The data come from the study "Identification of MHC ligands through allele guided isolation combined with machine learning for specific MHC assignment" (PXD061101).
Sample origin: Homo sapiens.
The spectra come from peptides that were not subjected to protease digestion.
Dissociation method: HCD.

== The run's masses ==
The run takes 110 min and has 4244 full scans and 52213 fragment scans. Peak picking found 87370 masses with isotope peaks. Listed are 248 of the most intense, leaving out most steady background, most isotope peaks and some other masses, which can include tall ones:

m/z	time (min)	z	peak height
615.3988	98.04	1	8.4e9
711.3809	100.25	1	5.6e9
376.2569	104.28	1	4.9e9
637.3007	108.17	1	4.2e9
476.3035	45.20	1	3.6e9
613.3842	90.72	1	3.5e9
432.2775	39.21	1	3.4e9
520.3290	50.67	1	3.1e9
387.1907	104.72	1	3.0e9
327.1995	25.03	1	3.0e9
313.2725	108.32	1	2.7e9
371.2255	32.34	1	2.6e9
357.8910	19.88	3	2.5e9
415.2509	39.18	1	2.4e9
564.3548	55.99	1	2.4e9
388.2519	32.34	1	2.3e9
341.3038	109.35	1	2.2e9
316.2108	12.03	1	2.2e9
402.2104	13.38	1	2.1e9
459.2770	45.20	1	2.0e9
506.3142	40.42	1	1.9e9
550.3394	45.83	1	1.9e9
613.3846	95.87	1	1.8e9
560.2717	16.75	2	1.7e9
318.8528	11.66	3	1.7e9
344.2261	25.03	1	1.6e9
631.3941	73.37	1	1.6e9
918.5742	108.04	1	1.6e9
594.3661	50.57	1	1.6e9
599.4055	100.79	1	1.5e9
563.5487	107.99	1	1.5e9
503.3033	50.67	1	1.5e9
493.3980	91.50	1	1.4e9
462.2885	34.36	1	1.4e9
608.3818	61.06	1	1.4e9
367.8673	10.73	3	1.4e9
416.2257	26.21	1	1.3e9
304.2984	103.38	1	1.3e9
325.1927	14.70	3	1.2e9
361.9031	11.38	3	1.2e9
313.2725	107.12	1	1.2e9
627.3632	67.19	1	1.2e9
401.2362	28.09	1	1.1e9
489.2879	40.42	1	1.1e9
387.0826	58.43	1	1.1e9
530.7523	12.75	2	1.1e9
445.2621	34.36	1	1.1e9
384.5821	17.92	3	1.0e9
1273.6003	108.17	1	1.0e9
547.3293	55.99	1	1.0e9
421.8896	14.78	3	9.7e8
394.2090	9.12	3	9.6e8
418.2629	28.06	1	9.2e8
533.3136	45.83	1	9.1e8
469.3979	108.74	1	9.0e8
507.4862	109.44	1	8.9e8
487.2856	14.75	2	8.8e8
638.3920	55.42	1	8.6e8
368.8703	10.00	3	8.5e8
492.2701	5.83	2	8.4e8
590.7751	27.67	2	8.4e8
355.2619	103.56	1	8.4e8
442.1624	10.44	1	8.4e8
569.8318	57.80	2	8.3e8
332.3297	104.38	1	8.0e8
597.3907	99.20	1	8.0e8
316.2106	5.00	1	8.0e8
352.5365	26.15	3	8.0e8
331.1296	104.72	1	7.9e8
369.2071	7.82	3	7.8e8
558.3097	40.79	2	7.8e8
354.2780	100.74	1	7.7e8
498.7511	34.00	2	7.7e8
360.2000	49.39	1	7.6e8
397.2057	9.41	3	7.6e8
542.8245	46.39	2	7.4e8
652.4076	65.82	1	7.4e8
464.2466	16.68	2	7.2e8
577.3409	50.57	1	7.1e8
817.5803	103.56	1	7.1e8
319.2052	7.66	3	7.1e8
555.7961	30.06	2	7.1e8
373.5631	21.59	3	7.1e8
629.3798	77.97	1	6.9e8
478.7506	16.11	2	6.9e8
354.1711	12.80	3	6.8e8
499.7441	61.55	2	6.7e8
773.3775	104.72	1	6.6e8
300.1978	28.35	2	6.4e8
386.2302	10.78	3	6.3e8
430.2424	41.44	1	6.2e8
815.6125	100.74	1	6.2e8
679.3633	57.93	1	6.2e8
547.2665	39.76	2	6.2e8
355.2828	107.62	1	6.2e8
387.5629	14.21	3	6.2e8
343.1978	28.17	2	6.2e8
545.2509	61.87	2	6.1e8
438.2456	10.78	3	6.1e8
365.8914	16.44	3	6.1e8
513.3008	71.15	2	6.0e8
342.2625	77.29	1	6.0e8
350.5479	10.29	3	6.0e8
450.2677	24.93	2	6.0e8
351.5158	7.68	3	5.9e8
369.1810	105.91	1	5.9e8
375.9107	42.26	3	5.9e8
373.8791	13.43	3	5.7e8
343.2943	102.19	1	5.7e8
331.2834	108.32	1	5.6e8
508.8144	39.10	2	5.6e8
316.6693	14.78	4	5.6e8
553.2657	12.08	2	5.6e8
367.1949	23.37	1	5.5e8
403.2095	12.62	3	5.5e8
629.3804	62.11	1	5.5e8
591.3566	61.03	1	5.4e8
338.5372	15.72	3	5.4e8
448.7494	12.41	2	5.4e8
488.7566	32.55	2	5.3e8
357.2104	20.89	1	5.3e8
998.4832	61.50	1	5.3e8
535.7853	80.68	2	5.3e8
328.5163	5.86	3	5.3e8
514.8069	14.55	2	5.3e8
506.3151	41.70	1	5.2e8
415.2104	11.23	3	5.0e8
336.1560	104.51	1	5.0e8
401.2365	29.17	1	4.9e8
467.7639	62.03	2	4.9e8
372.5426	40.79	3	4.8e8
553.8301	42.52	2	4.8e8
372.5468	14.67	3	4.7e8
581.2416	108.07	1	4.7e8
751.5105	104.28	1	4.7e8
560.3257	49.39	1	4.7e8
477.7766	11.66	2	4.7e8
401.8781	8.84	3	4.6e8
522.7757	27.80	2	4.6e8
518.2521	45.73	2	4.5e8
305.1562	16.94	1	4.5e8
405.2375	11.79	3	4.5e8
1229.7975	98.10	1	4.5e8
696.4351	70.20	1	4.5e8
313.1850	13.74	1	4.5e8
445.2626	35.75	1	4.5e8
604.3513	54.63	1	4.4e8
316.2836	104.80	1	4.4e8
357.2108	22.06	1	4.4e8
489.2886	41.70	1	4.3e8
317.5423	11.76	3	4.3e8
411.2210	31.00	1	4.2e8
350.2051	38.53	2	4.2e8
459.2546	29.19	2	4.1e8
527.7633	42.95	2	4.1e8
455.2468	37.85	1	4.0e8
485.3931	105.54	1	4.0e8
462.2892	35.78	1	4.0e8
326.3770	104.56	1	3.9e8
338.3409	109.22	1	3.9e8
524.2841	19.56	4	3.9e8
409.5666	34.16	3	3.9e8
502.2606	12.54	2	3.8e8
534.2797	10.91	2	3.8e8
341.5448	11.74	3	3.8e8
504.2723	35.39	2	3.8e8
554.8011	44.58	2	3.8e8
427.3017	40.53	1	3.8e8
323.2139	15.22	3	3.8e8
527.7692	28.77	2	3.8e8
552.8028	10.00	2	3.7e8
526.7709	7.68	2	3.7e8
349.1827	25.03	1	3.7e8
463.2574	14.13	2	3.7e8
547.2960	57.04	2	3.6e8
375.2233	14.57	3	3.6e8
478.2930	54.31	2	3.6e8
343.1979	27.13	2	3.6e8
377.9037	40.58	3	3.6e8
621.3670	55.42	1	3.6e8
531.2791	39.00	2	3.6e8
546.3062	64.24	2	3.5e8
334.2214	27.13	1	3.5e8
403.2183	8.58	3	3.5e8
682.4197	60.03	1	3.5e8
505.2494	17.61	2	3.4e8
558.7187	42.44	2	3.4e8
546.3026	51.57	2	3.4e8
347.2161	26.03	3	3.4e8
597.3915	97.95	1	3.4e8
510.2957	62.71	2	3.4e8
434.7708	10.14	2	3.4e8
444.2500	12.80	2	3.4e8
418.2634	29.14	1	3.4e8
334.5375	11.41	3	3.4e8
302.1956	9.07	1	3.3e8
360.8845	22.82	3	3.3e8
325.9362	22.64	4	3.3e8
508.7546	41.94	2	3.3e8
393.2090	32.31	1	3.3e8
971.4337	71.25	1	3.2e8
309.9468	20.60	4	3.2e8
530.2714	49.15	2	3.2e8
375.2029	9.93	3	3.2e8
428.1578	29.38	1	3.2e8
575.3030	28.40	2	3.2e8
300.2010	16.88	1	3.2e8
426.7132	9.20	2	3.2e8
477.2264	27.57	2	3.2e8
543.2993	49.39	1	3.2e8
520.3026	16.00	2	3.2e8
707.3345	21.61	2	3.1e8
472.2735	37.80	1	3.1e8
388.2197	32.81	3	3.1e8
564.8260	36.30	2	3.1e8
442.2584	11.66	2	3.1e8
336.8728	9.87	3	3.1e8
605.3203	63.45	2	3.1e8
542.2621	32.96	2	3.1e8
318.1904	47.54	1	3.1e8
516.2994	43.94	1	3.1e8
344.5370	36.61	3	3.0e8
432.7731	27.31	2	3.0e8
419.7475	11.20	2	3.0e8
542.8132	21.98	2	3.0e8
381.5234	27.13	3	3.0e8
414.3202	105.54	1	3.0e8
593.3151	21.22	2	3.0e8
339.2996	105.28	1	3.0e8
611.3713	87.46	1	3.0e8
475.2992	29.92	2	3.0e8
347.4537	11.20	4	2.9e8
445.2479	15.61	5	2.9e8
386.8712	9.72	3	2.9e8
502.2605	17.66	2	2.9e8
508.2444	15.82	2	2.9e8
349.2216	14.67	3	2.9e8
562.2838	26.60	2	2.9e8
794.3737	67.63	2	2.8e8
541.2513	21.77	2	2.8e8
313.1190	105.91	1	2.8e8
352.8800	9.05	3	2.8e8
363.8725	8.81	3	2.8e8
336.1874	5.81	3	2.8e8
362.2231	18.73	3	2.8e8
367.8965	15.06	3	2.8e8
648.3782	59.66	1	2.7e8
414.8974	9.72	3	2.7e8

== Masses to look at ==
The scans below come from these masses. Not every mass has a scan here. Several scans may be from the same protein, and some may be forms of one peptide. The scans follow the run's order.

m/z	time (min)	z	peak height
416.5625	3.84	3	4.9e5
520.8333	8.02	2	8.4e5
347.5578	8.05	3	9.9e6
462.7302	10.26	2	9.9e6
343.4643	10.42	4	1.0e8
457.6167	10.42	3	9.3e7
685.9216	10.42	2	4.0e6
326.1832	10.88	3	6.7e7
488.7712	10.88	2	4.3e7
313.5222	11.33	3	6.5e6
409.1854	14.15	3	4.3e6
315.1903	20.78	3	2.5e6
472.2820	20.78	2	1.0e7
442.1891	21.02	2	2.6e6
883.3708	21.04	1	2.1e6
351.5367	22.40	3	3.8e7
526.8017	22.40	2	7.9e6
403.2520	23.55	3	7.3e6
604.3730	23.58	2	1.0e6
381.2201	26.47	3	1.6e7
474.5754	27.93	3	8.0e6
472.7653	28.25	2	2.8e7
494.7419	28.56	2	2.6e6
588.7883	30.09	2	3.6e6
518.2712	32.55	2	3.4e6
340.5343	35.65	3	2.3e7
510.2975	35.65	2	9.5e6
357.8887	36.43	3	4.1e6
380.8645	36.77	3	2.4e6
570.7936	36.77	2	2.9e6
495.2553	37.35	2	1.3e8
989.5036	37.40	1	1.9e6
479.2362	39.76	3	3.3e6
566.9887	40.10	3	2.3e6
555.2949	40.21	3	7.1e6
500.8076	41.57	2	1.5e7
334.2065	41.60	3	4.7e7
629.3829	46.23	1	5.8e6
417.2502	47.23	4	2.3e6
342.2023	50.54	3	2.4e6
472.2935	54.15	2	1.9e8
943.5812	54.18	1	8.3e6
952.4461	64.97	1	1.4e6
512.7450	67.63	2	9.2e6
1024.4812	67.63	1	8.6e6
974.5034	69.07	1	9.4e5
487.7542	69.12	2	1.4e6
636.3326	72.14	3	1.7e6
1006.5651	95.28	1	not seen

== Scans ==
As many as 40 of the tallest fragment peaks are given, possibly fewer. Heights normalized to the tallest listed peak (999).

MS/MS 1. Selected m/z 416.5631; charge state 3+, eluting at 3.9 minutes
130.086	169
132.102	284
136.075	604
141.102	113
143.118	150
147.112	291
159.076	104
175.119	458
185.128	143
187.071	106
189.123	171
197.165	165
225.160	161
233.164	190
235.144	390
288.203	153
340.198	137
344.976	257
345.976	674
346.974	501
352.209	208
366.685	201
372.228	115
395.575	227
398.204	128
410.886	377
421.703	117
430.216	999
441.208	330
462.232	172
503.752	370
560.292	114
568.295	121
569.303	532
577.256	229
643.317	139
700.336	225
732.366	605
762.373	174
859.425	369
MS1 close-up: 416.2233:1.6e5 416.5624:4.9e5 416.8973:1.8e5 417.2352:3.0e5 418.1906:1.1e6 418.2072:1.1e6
Peak annotations:
147.112 → y1 +K
462.232 → y4 +NSN
577.256 → y5 +D
762.373 → y7 +GK
859.425 → y8 +P
430.216 → y8^2
503.752 → y9^2 +F
560.292 → y10^2 +L
130.086 → y1-NH3
421.703 → y8-NH3^2
225.160 → b2-NH3
372.228 → b3-NH3
235.144 → b4-NH3^2
410.886 → prec-NH3^3
398.204 → internal PGKD
Possible identities: {"KLFPGKDNSNK": 0.99}
Protein: CUB and sushi domain-containing protein 3 (CSMD3, Q7Z407)

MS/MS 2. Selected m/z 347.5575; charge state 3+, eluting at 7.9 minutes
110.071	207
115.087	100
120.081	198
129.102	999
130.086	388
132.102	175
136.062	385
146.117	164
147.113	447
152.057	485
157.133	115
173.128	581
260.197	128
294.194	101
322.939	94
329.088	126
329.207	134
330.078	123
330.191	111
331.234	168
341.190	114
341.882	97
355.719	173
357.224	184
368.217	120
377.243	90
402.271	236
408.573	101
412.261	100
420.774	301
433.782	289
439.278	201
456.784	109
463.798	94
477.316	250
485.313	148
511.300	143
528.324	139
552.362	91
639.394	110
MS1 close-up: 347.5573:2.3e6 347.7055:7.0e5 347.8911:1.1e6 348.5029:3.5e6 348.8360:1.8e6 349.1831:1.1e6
Peak annotations:
147.113 → y1 +K
260.197 → y2 +L
331.234 → y3 +A
402.271 → y4 +A
294.194 → y6^2 +GK
420.774 → y8^2 +RP
477.316 → y9^2 +L
357.224 → b3 +SLR
511.300 → b5 +PG
639.394 → b6 +K
355.719 → b7^2 +A
129.102 → y1-H2O
130.086 → y1-NH3
412.261 → y8-NH3^2
173.128 → a2
341.882 → prec-NH3^3
439.278 → internal RPGK
Possible identities: {"SLRPGKAALK": 0.99}
Protein: Rotatin (RTTN, Q86VV8)

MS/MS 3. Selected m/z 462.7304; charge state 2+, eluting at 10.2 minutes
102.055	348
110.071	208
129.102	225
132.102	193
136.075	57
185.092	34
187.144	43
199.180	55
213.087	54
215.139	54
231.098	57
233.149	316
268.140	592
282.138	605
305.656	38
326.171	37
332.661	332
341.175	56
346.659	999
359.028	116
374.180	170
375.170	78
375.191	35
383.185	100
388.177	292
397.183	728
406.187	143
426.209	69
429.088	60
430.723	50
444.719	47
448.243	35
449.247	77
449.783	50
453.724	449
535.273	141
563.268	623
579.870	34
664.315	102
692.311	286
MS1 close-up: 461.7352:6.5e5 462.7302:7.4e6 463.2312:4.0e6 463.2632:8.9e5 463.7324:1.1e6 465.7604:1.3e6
Peak annotations:
132.102 → y1 +L
233.149 → y2 +T
268.140 → b2 +(pyro)-QR
426.209 → b4 +AS
563.268 → b5 +H
282.138 → b5^2
692.311 → b6 +E
346.659 → b6^2
397.183 → b7^2 +T
215.139 → y2-H2O
388.177 → b7-H2O^2
535.273 → a5
664.315 → a6
453.724 → prec-H2O^2
213.087 → internal ET-H2O
231.098 → internal ET
102.055 → immonium E
110.071 → immonium H
Possible identities: {"(pyro)-QRASHETL": 0.99}
Protein: Centromere protein O (CENPO, Q9BU64)

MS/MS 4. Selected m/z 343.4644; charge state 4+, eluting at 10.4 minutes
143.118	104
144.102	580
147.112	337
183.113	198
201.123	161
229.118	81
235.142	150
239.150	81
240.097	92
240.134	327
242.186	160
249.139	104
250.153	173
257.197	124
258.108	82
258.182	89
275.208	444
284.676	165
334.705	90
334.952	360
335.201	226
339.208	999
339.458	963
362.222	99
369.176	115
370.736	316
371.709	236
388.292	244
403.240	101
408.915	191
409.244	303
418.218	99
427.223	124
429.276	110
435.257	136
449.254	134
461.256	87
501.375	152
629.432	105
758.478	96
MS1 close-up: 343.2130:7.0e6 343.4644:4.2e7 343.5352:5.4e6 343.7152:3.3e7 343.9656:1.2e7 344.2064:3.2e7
Peak annotations:
147.112 → y1 +K
275.208 → y2 +K
388.292 → y3 +I
501.375 → y4 +L
629.432 → y5 +Q
758.478 → y6 +E
429.276 → y7^2 +V
371.709 → b6^2
408.915 → b10^3
257.197 → y2-H2O
258.182 → y2-NH3
370.736 → y6-H2O^2
239.150 → b2-H2O
240.134 → b2-NH3
249.139 → b4-NH3^2
427.223 → b7-NH3^2
339.208 → prec-NH3^4
201.123 → internal EV-CO
229.118 → internal EV
240.097 → internal EQ-H2O
242.186 → internal IK
258.108 → internal EQ
339.458 → prec-NH3^4+i
Possible identities: {"KQKEVEQLIKK": 0.99}
Protein: Proteasome subunit alpha type-4 (PSMA4, P25789)

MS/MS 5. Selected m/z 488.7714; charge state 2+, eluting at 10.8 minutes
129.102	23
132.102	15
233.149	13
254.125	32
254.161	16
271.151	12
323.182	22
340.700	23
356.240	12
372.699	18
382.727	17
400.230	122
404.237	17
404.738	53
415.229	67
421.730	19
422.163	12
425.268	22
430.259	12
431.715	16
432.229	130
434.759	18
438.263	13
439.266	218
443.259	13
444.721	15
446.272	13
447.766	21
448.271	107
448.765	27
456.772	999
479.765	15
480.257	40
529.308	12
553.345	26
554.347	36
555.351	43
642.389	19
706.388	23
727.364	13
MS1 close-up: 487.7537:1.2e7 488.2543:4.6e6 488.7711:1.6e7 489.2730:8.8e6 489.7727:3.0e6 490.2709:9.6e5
Peak annotations:
132.102 → y1 +L
233.149 → y2 +T
446.272 → y4 +GR
706.388 → y6 +LM(ox)
271.151 → b2 +NR
372.699 → b6^2
529.308 → y5-CH4SO
642.389 → y6-CH4SO
254.125 → b2-NH3
727.364 → b6-NH3
356.240 → a3
456.772 → prec-CH4SO^2
479.765 → prec-H2O^2
480.257 → prec-NH3^2
Possible identities: {"NRLM(ox)GRTL": 0.90}
Protein: BAG family molecular chaperone regulator 2 (BAG2, O95816)

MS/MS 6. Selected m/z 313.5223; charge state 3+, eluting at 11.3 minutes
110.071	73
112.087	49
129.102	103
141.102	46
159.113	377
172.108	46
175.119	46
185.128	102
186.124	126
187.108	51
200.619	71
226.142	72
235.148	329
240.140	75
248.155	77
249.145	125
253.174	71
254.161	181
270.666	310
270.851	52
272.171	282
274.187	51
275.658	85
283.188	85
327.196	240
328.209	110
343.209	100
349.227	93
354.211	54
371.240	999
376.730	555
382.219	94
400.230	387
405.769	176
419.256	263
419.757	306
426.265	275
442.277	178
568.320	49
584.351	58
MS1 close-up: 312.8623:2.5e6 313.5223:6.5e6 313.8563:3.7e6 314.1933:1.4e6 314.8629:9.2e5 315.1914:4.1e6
Peak annotations:
400.230 → y4
200.619 → y4^2
249.145 → y5^2 +P
426.265 → y8^2 +VRV
187.108 → b2 +SV
343.209 → b3 +R
172.108 → b3^2
442.277 → b4 +V
376.730 → b7^2 +PRG
382.219 → y4-H2O
159.113 → a2
112.087 → immonium R-NH3
Possible identities: {"SVRVPRGPA": 0.98}
Protein: ALK tyrosine kinase receptor (ALK, Q9UM73)

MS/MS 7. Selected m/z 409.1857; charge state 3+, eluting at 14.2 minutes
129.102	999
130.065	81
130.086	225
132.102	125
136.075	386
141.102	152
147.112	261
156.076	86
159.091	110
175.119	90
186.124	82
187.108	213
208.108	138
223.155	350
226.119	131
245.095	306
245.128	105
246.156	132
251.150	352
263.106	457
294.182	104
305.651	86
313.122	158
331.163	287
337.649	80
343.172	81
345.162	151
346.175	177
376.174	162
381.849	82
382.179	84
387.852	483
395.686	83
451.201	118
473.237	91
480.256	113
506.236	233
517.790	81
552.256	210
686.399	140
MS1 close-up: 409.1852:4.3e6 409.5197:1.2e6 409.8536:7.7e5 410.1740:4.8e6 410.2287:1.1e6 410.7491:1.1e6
Peak annotations:
147.112 → y1 +K
337.649 → y5^2
251.150 → b2 +HL
552.256 → b4 +WD
345.162 → b5^2 +H
129.102 → y1-H2O
130.086 → y1-NH3
473.237 → y4-CH4SO
305.651 → y5-CH4SO^2
223.155 → a2
387.852 → prec-CH4SO^3
159.091 → immonium W
Possible identities: {"HLWDHEM(ox)NK": 0.99}
Protein: Exostosin-2 (EXT2, Q93063)

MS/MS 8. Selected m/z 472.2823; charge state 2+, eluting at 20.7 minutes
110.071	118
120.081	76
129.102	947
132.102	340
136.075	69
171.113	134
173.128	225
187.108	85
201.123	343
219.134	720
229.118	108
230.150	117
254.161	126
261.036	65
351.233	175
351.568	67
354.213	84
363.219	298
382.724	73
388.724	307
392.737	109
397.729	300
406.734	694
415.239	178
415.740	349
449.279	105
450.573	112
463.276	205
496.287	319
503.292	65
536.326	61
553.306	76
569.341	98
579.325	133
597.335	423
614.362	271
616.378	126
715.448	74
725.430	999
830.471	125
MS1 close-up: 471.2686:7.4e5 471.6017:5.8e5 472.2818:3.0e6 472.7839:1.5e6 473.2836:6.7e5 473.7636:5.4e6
Peak annotations:
132.102 → y1 +L
219.134 → y2 +S
254.161 → b2 +PR
496.287 → b4 +LE
597.335 → b5 +T
725.430 → b6 +K
363.219 → b6^2
406.734 → b7^2 +S
201.123 → y2-H2O
415.239 → y7-NH3^2
579.325 → b5-H2O
354.213 → b6-H2O^2
397.729 → b7-H2O^2
569.341 → a5
463.276 → prec-H2O^2
230.150 → internal TK
Possible identities: {"PRLETKSL": 0.99}
Protein: RNA demethylase ALKBH5 (ALKBH5, Q6P6C2)

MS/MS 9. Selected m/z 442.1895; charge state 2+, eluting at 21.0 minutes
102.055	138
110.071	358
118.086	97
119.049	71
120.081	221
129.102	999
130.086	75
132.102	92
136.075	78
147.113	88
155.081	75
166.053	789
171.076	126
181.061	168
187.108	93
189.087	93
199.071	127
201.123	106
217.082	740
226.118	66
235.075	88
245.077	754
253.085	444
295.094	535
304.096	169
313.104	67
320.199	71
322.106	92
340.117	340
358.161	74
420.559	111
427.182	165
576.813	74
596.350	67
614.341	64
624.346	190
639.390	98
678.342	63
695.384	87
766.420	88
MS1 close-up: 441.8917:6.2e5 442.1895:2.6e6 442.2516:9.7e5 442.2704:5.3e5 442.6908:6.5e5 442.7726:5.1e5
Peak annotations:
166.053 → y1 +M(ox)
253.085 → y2 +S
340.117 → y3 +S
245.077 → b2 +DE
358.161 → b3 +I
189.087 → y2-CH4SO
235.075 → y2-H2O
322.106 → y3-H2O
427.182 → b4-H2O
217.082 → a2
187.108 → internal SV
201.123 → internal IS
102.055 → immonium E
Possible identities: {"DEISVSSM(ox)": 0.99}
Protein: A-kinase anchor protein 9 (AKAP9, Q99996)

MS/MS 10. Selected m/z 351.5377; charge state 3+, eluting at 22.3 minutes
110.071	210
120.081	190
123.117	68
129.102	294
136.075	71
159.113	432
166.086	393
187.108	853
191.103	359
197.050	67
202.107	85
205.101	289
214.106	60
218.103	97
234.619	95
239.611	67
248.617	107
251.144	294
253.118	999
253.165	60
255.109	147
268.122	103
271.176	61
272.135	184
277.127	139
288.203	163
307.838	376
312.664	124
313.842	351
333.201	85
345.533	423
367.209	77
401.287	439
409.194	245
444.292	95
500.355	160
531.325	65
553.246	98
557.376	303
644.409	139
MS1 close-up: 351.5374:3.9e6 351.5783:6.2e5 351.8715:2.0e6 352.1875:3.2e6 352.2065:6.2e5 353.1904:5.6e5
Peak annotations:
288.203 → y2 +RL
401.287 → y3 +L
500.355 → y4 +V
557.376 → y5 +G
644.409 → y6 +S
272.135 → b2 +DR
409.194 → b3 +H
205.101 → b3^2
248.617 → b4^2 +S
553.246 → b5 +G
277.127 → b5^2
271.176 → y2-NH3
255.109 → b2-NH3
239.611 → b4-H2O^2
268.122 → b5-H2O^2
345.533 → prec-H2O^3
110.071 → immonium H
Possible identities: {"DRHSGVLRL": 0.99}
Protein: Cadherin-related family member 1 (CDHR1, Q96JP9)

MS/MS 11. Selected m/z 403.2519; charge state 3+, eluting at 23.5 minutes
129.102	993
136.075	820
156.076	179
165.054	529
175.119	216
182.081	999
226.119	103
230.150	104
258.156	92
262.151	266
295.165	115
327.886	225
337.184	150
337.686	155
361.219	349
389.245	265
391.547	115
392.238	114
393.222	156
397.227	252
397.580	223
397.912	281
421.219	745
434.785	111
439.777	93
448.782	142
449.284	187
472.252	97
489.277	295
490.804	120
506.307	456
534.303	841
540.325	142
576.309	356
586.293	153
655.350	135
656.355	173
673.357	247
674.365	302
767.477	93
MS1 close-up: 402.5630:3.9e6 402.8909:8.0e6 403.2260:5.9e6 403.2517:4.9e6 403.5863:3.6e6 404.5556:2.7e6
Peak annotations:
182.081 → y1 +Y
295.165 → y2 +L
540.325 → y9^2
230.150 → b2 +KT
392.238 → b7-NH3^2
448.782 → b8-NH3^2
397.580 → prec-NH3^3
136.075 → immonium Y
397.912 → prec-NH3^3+i
Possible identities: {"KTKSLNKLLY": 0.90}
Protein: E3 ubiquitin-protein ligase listerin (LTN1, O94822)

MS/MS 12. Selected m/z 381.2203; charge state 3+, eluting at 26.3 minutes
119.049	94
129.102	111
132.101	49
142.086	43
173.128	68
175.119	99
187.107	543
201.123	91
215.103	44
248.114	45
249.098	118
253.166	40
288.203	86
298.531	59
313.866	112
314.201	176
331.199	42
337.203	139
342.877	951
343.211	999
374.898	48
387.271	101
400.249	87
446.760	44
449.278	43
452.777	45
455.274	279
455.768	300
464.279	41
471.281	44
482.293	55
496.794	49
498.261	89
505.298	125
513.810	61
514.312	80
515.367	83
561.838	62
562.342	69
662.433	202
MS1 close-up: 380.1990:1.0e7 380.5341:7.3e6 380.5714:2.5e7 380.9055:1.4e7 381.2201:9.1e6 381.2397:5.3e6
Peak annotations:
175.119 → y1 +R
288.203 → y2 +L
387.271 → y3 +V
515.367 → y4 +K
662.433 → y5 +F
400.249 → y6^2 +H
464.279 → y7^2 +Q
513.810 → y8^2 +V
342.877 → y8^3
215.103 → b2 +DV
455.768 → y7-NH3^2
505.298 → y8-NH3^2
187.107 → a2
343.211 → y8^3+i
Possible identities: {"DVQHFKVLR": 0.99}
Protein: Growth factor receptor-bound protein 2 (GRB2, P62993)

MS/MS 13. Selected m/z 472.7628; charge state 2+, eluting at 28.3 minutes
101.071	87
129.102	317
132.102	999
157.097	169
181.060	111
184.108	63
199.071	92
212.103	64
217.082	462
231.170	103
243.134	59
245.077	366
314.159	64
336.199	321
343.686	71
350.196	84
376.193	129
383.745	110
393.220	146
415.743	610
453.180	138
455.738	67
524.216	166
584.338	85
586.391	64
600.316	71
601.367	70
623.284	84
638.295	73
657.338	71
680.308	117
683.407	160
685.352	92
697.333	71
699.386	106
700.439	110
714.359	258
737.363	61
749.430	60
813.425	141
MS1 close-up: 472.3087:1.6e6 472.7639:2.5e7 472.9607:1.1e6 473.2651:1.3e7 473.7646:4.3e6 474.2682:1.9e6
Peak annotations:
132.102 → y1 +L
231.170 → y2 +V
586.391 → y6
415.743 → y8^2 +PM(ox)
212.103 → b2 +NP
657.338 → b6
714.359 → b7 +G
813.425 → b8 +V
383.745 → y8-CH4SO^2
697.333 → b7-NH3
749.430 → b8-CH4SO
184.108 → a2
600.316 → internal PM(ox)KAVG
Possible identities: {"NPM(ox)KAVGVL": 0.99}
Protein: Cadherin-related family member 1 (CDHR1, Q96JP9)

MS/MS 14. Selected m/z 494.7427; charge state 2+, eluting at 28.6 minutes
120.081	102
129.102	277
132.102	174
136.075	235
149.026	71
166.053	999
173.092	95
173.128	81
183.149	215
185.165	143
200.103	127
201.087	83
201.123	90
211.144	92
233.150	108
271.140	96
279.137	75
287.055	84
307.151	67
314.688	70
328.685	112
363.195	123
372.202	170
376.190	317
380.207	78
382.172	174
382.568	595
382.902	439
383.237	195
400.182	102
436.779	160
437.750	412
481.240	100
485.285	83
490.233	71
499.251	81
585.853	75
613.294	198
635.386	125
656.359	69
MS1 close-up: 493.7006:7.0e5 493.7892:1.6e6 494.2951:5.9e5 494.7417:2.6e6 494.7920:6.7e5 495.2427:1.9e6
Peak annotations: none
Possible identities: unknown

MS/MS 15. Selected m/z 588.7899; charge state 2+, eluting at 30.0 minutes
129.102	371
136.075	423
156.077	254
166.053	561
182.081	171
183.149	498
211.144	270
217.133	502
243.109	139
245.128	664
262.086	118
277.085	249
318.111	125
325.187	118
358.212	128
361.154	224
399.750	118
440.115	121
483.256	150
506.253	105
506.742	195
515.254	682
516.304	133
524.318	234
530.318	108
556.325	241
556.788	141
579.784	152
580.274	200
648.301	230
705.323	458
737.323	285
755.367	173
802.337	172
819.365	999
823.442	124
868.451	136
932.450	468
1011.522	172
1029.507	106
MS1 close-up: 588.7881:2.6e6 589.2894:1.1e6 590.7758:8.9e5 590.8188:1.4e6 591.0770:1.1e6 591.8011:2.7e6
Peak annotations:
166.053 → y1 +M(ox)
648.301 → y5
705.323 → y6 +G
819.365 → y7 +N
932.450 → y8 +I
1029.507 → y9 +P
515.254 → y9^2
245.128 → b2 +FP
358.212 → b3 +I
1011.522 → b9
277.085 → y2-NH3
755.367 → y7-CH4SO
802.337 → y7-NH3
868.451 → y8-CH4SO
483.256 → y9-CH4SO^2
506.253 → y9-H2O^2
506.742 → y9-NH3^2
217.133 → a2
556.788 → prec-CH4SO^2
579.784 → prec-H2O^2
580.274 → prec-NH3^2
183.149 → internal PI-CO
211.144 → internal PI
325.187 → internal PIN
Possible identities: {"FPINGPKEQM(ox)": 0.99}
Protein: Nuclear receptor coactivator 2 (NCOA2, Q15596)

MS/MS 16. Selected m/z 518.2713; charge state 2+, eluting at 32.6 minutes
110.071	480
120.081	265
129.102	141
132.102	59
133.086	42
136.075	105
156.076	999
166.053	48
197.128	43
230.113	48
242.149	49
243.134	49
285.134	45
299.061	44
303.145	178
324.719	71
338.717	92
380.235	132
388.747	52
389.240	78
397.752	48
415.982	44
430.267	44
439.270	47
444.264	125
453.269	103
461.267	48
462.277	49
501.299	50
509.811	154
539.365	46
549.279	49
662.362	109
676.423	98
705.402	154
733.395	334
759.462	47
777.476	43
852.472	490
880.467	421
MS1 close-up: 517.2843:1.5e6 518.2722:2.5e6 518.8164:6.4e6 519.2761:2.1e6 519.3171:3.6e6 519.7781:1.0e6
Peak annotations:
156.076 → y1 +H
303.145 → y2 +F
549.279 → b5
662.362 → b6 +L
733.395 → b7 +A
880.467 → b8 +F
285.134 → y2-H2O
705.402 → a7
852.472 → a8
242.149 → internal AGL
110.071 → immonium H
120.081 → immonium F
136.075 → immonium Y
Possible identities: {"RTYAGLAFH": 0.99}
Protein: Solute carrier family 38 member 10 (SLC38A10, Q9HBR0)

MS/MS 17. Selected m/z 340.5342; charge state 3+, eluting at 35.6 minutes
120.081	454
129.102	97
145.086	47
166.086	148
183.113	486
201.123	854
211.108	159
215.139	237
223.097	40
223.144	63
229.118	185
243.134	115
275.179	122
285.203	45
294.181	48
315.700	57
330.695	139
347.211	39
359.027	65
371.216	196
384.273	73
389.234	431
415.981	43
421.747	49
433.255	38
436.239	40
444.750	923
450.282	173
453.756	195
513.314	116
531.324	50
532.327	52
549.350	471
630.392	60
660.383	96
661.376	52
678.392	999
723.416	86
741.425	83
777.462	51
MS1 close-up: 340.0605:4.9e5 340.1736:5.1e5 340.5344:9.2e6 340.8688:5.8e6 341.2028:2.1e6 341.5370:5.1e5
Peak annotations:
166.086 → y1 +F
294.181 → y2 +K
450.282 → y3 +R
549.350 → y4 +V
275.179 → y4^2
678.392 → y5 +E
777.462 → y6 +V
389.234 → y6^2
453.756 → y7^2 +E
243.134 → b2 +IE
433.255 → y3-NH3
532.327 → y4-NH3
660.383 → y5-H2O
330.695 → y5-H2O^2
444.750 → y7-H2O^2
215.139 → a2
201.123 → internal EV-CO
211.108 → internal EV-H2O
229.118 → internal EV
285.203 → internal RK
384.273 → internal VRK
513.314 → internal EVRK
120.081 → immonium F
Possible identities: {"IEVEVRKF": 0.99}
Protein: Nucleolar protein 11 (NOL11, Q9H8H0)

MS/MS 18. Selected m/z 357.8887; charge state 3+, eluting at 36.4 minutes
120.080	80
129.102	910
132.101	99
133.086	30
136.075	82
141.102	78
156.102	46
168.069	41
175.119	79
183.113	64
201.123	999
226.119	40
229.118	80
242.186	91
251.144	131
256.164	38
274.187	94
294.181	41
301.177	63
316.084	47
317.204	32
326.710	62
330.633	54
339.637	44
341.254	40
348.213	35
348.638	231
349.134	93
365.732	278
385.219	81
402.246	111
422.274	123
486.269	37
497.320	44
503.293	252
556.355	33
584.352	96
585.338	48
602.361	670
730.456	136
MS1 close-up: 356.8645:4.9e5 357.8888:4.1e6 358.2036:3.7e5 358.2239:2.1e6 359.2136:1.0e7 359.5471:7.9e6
Peak annotations:
175.119 → y1 +R
274.187 → y2 +V
402.246 → y3 +Q
503.293 → y4 +T
602.361 → y5 +V
730.456 → y6 +K
365.732 → y6^2
422.274 → y7^2 +I
229.118 → b2 +DL
385.219 → y3-NH3
486.269 → y4-NH3
584.352 → y5-H2O
585.338 → y5-NH3
201.123 → a2
242.186 → internal IK
341.254 → internal IKV
Possible identities: {"DLIKVTQVR": 0.99}
Protein: Protein THEMIS2 (THEMIS2, Q5TEJ8)

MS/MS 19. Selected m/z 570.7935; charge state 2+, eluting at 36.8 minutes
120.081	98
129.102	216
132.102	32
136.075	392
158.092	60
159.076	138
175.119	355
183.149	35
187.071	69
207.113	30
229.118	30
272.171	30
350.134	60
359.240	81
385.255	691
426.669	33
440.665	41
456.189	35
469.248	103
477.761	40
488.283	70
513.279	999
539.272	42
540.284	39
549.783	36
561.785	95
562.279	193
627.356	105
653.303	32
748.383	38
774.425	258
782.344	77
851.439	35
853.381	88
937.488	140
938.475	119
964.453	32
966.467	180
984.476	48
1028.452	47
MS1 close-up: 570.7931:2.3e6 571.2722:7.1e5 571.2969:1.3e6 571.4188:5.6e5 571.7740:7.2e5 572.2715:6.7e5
Peak annotations:
175.119 → y1 +R
359.240 → y3 +AL
488.283 → y4 +E
477.761 → y7^2 +YFR
513.279 → y8^2 +A
187.071 → b2 +DA
350.134 → b3 +Y
653.303 → b5 +FR
782.344 → b6 +E
853.381 → b7 +A
966.467 → b8 +L
158.092 → y1-NH3
627.356 → y5-NH3
774.425 → y6-NH3
937.488 → y7-NH3
469.248 → y7-NH3^2
159.076 → a2
938.475 → a8
561.785 → prec-H2O^2
562.279 → prec-NH3^2
120.081 → immonium F
136.075 → immonium Y
Possible identities: {"DAYFREALR": 0.99}
Protein: SWI/SNF-related matrix-associated actin-dependent regulator of chromatin subfamily A member 5 (SMARCA5, O60264) (or a close relative)

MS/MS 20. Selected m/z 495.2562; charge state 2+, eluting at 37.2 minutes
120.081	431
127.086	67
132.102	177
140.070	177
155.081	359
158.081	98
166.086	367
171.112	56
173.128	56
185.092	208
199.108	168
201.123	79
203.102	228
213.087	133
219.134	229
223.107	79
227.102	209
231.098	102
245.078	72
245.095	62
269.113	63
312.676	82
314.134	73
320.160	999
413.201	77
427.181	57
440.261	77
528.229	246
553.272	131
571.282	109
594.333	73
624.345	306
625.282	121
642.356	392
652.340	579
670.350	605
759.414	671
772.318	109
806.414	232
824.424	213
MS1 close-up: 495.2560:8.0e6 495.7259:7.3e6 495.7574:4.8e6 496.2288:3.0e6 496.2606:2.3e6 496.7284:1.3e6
Peak annotations:
166.086 → y1 +F
223.107 → y2 +G
320.160 → y3 +P
759.414 → y7
231.098 → b2 +ET
571.282 → b5 +PRS
670.350 → b6 +V
824.424 → b8 +PG
213.087 → b2-H2O
553.272 → b5-H2O
652.340 → b6-H2O
806.414 → b8-H2O
203.102 → a2
642.356 → a6
127.086 → internal PG-CO
155.081 → internal PG
171.112 → internal TP-CO
199.108 → internal TP
440.261 → internal PRSV
594.333 → internal PRSVPG
120.081 → immonium F
Possible identities: {"ETPRSVPGF": 0.99}
Protein: DNA-directed RNA polymerase I subunit RPA1 (POLR1A, O95602)

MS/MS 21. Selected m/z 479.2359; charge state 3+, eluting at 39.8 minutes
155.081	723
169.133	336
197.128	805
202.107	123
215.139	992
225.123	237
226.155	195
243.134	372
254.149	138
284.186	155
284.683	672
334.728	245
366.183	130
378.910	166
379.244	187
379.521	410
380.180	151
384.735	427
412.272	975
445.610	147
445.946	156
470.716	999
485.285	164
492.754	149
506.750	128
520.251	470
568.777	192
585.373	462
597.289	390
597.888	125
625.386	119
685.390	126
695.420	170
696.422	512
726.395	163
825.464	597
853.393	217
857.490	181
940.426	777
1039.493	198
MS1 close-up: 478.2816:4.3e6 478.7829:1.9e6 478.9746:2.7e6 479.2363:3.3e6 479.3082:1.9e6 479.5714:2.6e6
Peak annotations:
853.393 → y7
940.426 → y8 +S
470.716 → y8^2
1039.493 → y9 +V
520.251 → y9^2
568.777 → y10^2 +P
379.521 → y10^3
597.289 → y11^2 +G
243.134 → b2 +EI
225.123 → b2-H2O
215.139 → a2
254.149 → internal GPV
Possible identities: {"EIGPVSSSRFGHY": 0.90}
Protein: Elongator complex protein 4 (ELP4, Q96EB1)

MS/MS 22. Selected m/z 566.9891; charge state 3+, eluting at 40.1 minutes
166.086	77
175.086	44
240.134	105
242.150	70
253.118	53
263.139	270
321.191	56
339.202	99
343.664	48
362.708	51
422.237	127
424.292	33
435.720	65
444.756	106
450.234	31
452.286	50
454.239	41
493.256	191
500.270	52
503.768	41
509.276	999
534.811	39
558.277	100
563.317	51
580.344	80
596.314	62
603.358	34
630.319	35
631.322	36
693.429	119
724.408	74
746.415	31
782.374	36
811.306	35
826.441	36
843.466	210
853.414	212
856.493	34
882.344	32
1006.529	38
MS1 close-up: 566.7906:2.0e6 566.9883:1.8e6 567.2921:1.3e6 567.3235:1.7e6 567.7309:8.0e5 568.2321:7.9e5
Peak annotations:
746.415 → y7
843.466 → y8 +P
422.237 → y8^2
1006.529 → y9 +Y
503.768 → y9^2
240.134 → b2 +(pyro)-QK
339.202 → b3 +V
452.286 → b4 +L
580.344 → b5 +Q
693.429 → b6 +L
856.493 → b7 +Y
826.441 → y8-NH3
321.191 → b3-H2O
563.317 → b5-NH3
424.292 → a4
454.239 → internal PNNK
596.314 → internal PNNKAA
Possible identities: {"(pyro)-QKVLQLYPNNKAAKT": 0.99}
Protein: Peptidyl-prolyl cis-trans isomerase FKBP4 (FKBP4, Q02790)

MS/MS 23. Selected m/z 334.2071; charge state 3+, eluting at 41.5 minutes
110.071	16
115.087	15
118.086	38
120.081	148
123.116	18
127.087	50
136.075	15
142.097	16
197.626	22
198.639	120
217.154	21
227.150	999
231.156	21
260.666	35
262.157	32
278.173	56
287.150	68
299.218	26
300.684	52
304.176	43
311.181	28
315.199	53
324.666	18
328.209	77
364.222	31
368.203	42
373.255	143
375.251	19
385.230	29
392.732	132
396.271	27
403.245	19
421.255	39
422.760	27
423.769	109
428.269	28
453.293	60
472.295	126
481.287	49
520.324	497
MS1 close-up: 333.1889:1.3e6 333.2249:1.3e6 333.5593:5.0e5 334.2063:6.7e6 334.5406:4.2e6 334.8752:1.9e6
Peak annotations:
118.086 → y1 +V
217.154 → y2 +V
373.255 → y3 +R
520.324 → y4 +F
260.666 → y4^2
423.769 → y7^2 +RGI
472.295 → y8^2 +P
315.199 → y8^3
311.181 → b3 +GPR
368.203 → b4 +G
481.287 → b5 +I
392.732 → b7^2 +FR
127.087 → a2
453.293 → a5
304.176 → internal FR
403.245 → internal FRV
120.081 → immonium F
Possible identities: {"GPRGIFRVV": 0.99}
Protein: Cadherin-related family member 1 (CDHR1, Q96JP9)

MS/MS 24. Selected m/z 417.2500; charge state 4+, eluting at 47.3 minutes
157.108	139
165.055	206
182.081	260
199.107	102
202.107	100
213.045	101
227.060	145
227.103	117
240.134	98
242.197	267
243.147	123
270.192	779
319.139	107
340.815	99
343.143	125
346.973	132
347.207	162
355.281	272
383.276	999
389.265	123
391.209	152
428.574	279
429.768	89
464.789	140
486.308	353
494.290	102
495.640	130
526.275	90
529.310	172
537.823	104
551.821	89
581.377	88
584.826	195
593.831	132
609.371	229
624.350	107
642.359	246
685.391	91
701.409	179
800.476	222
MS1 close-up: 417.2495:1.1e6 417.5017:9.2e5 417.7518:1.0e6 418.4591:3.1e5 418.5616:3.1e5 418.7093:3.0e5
Peak annotations:
182.081 → y1 +Y
319.139 → y2 +H
701.409 → y5 +LRL
800.476 → y6 +V
464.789 → y7^2 +K
529.310 → y8^2 +E
593.831 → y9^2 +E
642.359 → y10^2 +P
428.574 → y10^3
270.192 → b2 +RI
383.276 → b3 +L
609.371 → b5 +PE
495.640 → b12^3
584.826 → y9-H2O^2
242.197 → a2
355.281 → a3
581.377 → a5
199.107 → internal PE-CO
227.103 → internal PE
Possible identities: {"RILPEEKVLRLHY": 0.99}
Protein: DNA-directed RNA polymerase I subunit RPA1 (POLR1A, O95602)

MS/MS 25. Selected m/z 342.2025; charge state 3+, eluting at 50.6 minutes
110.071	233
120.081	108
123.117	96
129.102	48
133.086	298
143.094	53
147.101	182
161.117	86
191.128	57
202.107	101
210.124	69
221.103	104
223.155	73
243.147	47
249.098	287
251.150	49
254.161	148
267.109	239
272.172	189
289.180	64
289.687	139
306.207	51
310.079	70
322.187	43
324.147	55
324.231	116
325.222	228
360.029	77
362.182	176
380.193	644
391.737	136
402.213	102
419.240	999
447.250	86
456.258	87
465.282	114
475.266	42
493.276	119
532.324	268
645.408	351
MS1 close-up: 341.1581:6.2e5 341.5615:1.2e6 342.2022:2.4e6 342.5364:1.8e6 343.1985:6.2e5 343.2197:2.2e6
Peak annotations:
322.187 → y2 +RF
419.240 → y3 +P
210.124 → y3^2
532.324 → y4 +I
645.408 → y5 +I
391.737 → y6^2 +H
456.258 → y7^2 +E
380.193 → b3 +LEH
493.276 → b4 +I
402.213 → y3-NH3
447.250 → y7-H2O^2
362.182 → b3-H2O
475.266 → b4-H2O
465.282 → a4
223.155 → internal HI-CO
249.098 → internal EH-H2O
251.150 → internal HI
254.161 → internal PR
267.109 → internal EH
110.071 → immonium H
120.081 → immonium F
Possible identities: {"LEHIIPRF": 0.98}
Protein: Transformation/transcription domain-associated protein (TRRAP, Q9Y4A5)

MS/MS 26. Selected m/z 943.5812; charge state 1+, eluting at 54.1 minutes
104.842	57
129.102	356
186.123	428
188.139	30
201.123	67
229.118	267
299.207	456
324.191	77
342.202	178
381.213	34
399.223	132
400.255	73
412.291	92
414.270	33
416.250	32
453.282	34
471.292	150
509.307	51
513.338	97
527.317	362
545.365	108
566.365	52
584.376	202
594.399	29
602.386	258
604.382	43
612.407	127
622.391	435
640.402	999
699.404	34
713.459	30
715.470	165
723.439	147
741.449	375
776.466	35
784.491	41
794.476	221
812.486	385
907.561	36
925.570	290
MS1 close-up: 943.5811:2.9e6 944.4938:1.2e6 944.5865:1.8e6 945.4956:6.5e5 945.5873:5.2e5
Peak annotations:
545.365 → y5
602.386 → y6 +G
715.470 → y7 +I
229.118 → b2 +EV
342.202 → b3 +I
399.223 → b4 +G
527.317 → b5 +K
640.402 → b6 +I
741.449 → b7 +T
812.486 → b8 +A
584.376 → y6-H2O
381.213 → b4-H2O
509.307 → b5-H2O
622.391 → b6-H2O
723.439 → b7-H2O
794.476 → b8-H2O
201.123 → a2
612.407 → a6
713.459 → a7
784.491 → a8
925.570 → prec-H2O
186.123 → internal GK
299.207 → internal IGK
400.255 → internal GKIT
412.291 → internal IGKI
414.270 → internal KITA
Possible identities: {"EVIGKITAL": 0.99}
Protein: Centromere/kinetochore protein zw10 homolog (ZW10, O43264)

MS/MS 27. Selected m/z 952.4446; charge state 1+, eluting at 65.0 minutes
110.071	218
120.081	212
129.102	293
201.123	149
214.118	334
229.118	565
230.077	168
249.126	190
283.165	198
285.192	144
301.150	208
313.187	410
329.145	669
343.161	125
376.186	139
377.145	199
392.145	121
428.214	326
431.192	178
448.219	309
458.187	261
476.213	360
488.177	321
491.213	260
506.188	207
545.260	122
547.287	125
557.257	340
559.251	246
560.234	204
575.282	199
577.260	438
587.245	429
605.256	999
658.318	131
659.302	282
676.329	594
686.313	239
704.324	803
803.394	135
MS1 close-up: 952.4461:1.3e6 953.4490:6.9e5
Peak annotations:
249.126 → y2 +VM
577.260 → y6
229.118 → b2 +VE
376.186 → b3 +F
491.213 → b4 +D
605.256 → b6 +GG
704.324 → b7 +V
803.394 → b8 +V
559.251 → y6-H2O
587.245 → b6-H2O
686.313 → b7-H2O
201.123 → a2
676.329 → a7
214.118 → internal GGV
230.077 → internal DGG
313.187 → internal GGVV
329.145 → internal DGGV
377.145 → internal FDGG
392.145 → internal EFD
120.081 → immonium F
Possible identities: {"VEFDGGVVM": 0.99}
Protein: Proteasome subunit beta type-9 (PSMB9, P28065)

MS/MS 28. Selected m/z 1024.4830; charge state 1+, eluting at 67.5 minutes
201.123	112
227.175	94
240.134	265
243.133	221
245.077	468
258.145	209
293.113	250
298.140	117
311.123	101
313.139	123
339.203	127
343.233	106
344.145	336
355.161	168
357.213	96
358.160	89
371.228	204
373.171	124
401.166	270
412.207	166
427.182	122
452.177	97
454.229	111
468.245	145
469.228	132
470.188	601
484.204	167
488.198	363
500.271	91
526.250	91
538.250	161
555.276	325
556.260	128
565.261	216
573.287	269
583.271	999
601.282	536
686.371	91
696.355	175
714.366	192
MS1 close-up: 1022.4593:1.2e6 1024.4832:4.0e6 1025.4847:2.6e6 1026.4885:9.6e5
Peak annotations:
311.123 → y2 +EY
245.077 → b2 +DE
344.145 → b3 +V
401.166 → b4 +G
488.198 → b5 +S
601.282 → b6 +L
714.366 → b7 +I
293.113 → y2-H2O
470.188 → b5-H2O
583.271 → b6-H2O
696.355 → b7-H2O
373.171 → a4
573.287 → a6
686.371 → a7
201.123 → internal SL
227.175 → internal LI
240.134 → internal GSL-H2O
243.133 → internal IE
258.145 → internal GSL
357.213 → internal VGSL
371.228 → internal GSLI
Possible identities: {"DEVGSLIEY": 0.99}
Protein: Integrin alpha-6 (ITGA6, P23229)

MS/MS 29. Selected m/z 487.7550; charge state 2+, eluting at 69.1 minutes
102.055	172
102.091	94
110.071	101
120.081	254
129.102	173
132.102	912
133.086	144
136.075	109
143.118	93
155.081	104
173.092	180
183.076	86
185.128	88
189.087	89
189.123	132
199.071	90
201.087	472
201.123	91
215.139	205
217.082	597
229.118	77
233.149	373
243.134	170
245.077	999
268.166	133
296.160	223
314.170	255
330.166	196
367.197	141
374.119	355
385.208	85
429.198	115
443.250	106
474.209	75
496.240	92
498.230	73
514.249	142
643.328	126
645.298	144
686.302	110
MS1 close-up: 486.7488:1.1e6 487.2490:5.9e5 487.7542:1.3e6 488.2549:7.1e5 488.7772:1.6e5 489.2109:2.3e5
Peak annotations:
132.102 → y1 +L
233.149 → y2 +T
201.087 → b2 +EA
314.170 → b3 +I
385.208 → b4 +A
514.249 → b5 +E
215.139 → y2-H2O
330.166 → y3-H2O
443.250 → y4-H2O
643.328 → y6-H2O
183.076 → b2-H2O
296.160 → b3-H2O
367.197 → b4-H2O
496.240 → b5-H2O
102.055 → a1
173.092 → a2
185.128 → internal AI
189.087 → internal DT-CO
199.071 → internal DT-H2O
201.123 → internal LD-CO
217.082 → internal DT
229.118 → internal LD
243.134 → internal EL
429.198 → internal AELD
Possible identities: {"EAIAELDTL": 0.98}
Protein: 14-3-3 protein zeta/delta (YWHAZ, P63104) (or a close relative)

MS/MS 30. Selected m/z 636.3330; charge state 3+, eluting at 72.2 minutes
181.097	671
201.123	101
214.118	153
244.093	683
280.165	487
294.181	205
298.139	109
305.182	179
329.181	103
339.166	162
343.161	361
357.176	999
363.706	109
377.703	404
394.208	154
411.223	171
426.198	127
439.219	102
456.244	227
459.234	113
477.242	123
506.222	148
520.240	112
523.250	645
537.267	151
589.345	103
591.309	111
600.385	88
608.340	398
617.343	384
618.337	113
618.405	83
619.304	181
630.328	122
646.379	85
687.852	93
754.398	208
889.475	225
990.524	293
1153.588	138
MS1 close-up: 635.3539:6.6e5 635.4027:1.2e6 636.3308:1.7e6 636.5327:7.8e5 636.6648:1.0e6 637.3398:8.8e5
Peak annotations:
305.182 → y3 +GTK
646.379 → y6 +LLD
889.475 → y8 +GW
990.524 → y9 +T
1153.588 → y10 +Y
617.343 → b5
754.398 → b6 +H
377.703 → b6^2
459.234 → b7^2 +Y
687.852 → b11^2
589.345 → a5
630.328 → prec-H2O^3
Possible identities: {"DRVFVHYTGWLLDGTK": 0.90}
Protein: Peptidyl-prolyl cis-trans isomerase FKBP4 (FKBP4, Q02790)

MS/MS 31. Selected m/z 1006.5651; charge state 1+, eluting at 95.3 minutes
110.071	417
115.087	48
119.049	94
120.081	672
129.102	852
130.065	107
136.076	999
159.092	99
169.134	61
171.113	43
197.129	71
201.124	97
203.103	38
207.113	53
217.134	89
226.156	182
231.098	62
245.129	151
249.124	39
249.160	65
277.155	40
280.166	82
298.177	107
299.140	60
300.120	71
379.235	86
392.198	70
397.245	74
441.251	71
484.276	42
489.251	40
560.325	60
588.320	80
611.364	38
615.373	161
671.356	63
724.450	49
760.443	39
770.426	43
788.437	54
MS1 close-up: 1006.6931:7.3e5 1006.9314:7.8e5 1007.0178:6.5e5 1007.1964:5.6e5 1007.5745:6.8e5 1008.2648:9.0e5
Peak annotations:
615.373 → y6
245.129 → b2 +FP
392.198 → b3 +F
489.251 → b4 +P
588.320 → b5 +V
788.437 → b7 +TV
201.124 → y2-H2O
671.356 → b6-H2O
770.426 → b7-H2O
217.134 → a2
560.325 → a5
760.443 → a7
280.166 → internal PVT-H2O
298.177 → internal PVT
397.245 → internal PVTV
441.251 → internal PFPV
484.276 → internal PVTVS
120.081 → immonium F
Possible identities: {"FPFPVTVSL": 0.99}
Protein: Solute carrier family 35 member E1 (SLC35E1, Q96K37)

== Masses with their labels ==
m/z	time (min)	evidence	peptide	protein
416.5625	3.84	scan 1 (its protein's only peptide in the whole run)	KLFPGKDNSNK	CSMD3 (rests on one peptide)
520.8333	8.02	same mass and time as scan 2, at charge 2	SLRPGKAALK	RTTN
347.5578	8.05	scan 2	SLRPGKAALK	RTTN
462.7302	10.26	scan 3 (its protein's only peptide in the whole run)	(pyro)-QRASHETL	CENPO (rests on one peptide)
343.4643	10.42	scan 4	KQKEVEQLIKK	PSMA4
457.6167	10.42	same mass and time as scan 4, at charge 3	KQKEVEQLIKK	PSMA4
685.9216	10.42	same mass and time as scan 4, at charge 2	KQKEVEQLIKK	PSMA4
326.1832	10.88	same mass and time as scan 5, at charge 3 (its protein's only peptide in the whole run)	NRLM(ox)GRTL	BAG2 (rests on one peptide)
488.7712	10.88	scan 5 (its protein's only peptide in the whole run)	NRLM(ox)GRTL	BAG2 (rests on one peptide)
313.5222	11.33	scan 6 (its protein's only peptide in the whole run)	SVRVPRGPA	ALK (rests on one peptide)
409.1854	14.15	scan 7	HLWDHEM(ox)NK	EXT2
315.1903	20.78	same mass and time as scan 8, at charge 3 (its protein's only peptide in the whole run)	PRLETKSL	ALKBH5 (rests on one peptide)
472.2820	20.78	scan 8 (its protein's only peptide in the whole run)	PRLETKSL	ALKBH5 (rests on one peptide)
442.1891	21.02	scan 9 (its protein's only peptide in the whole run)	DEISVSSM(ox)	AKAP9 (rests on one peptide)
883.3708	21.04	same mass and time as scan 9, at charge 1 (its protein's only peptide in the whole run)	DEISVSSM(ox)	AKAP9 (rests on one peptide)
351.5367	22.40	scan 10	DRHSGVLRL	CDHR1
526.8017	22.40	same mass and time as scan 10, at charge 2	DRHSGVLRL	CDHR1
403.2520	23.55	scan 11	KTKSLNKLLY	LTN1
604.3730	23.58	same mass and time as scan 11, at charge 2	KTKSLNKLLY	LTN1
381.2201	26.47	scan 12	DVQHFKVLR	GRB2
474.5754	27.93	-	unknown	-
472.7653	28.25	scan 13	NPM(ox)KAVGVL	CDHR1
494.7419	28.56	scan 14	unknown	-
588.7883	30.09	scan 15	FPINGPKEQM(ox)	NCOA2
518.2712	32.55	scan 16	RTYAGLAFH	SLC38A10
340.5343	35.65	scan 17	IEVEVRKF	NOL11
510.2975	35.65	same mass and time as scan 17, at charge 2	IEVEVRKF	NOL11
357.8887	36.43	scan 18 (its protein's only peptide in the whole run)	DLIKVTQVR	THEMIS2 (rests on one peptide)
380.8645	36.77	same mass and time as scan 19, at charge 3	DAYFREALR	SMARCA5 (or a close relative)
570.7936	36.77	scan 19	DAYFREALR	SMARCA5 (or a close relative)
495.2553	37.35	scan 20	ETPRSVPGF	POLR1A
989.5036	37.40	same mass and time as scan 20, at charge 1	ETPRSVPGF	POLR1A
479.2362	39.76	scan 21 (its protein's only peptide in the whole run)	EIGPVSSSRFGHY	ELP4 (rests on one peptide)
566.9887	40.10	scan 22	(pyro)-QKVLQLYPNNKAAKT	FKBP4
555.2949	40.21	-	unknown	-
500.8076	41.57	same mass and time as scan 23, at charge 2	GPRGIFRVV	CDHR1
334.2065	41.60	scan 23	GPRGIFRVV	CDHR1
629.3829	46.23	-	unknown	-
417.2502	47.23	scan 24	RILPEEKVLRLHY	POLR1A
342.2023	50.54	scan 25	LEHIIPRF	TRRAP
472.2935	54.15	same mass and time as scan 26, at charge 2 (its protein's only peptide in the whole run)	EVIGKITAL	ZW10 (rests on one peptide)
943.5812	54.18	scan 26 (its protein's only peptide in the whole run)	EVIGKITAL	ZW10 (rests on one peptide)
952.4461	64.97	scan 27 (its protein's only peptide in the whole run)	VEFDGGVVM	PSMB9 (rests on one peptide)
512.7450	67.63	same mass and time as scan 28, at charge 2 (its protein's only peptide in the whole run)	DEVGSLIEY	ITGA6 (rests on one peptide)
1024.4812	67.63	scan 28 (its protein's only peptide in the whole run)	DEVGSLIEY	ITGA6 (rests on one peptide)
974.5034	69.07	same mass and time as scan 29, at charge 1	EAIAELDTL	YWHAZ (or a close relative)
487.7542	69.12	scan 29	EAIAELDTL	YWHAZ (or a close relative)
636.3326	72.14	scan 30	DRVFVHYTGWLLDGTK	FKBP4
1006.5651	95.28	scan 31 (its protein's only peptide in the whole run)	FPFPVTVSL	SLC35E1 (rests on one peptide)

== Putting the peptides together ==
- Scans 10, 13 and 23: 3 peptides of Cadherin-related family member 1 (CDHR1, Q96JP9). These scans cover residues 184-192, 401-409 and 697-705 of its 859 residues.
- Scans 20 and 24: 2 peptides of DNA-directed RNA polymerase I subunit RPA1 (POLR1A, O95602). These scans cover residues 567-579 and 719-727 of its 1720 residues.
- Scans 22 and 30: 2 peptides of Peptidyl-prolyl cis-trans isomerase FKBP4 (FKBP4, Q02790). These scans cover residues 51-66 and 377-391 of its 459 residues.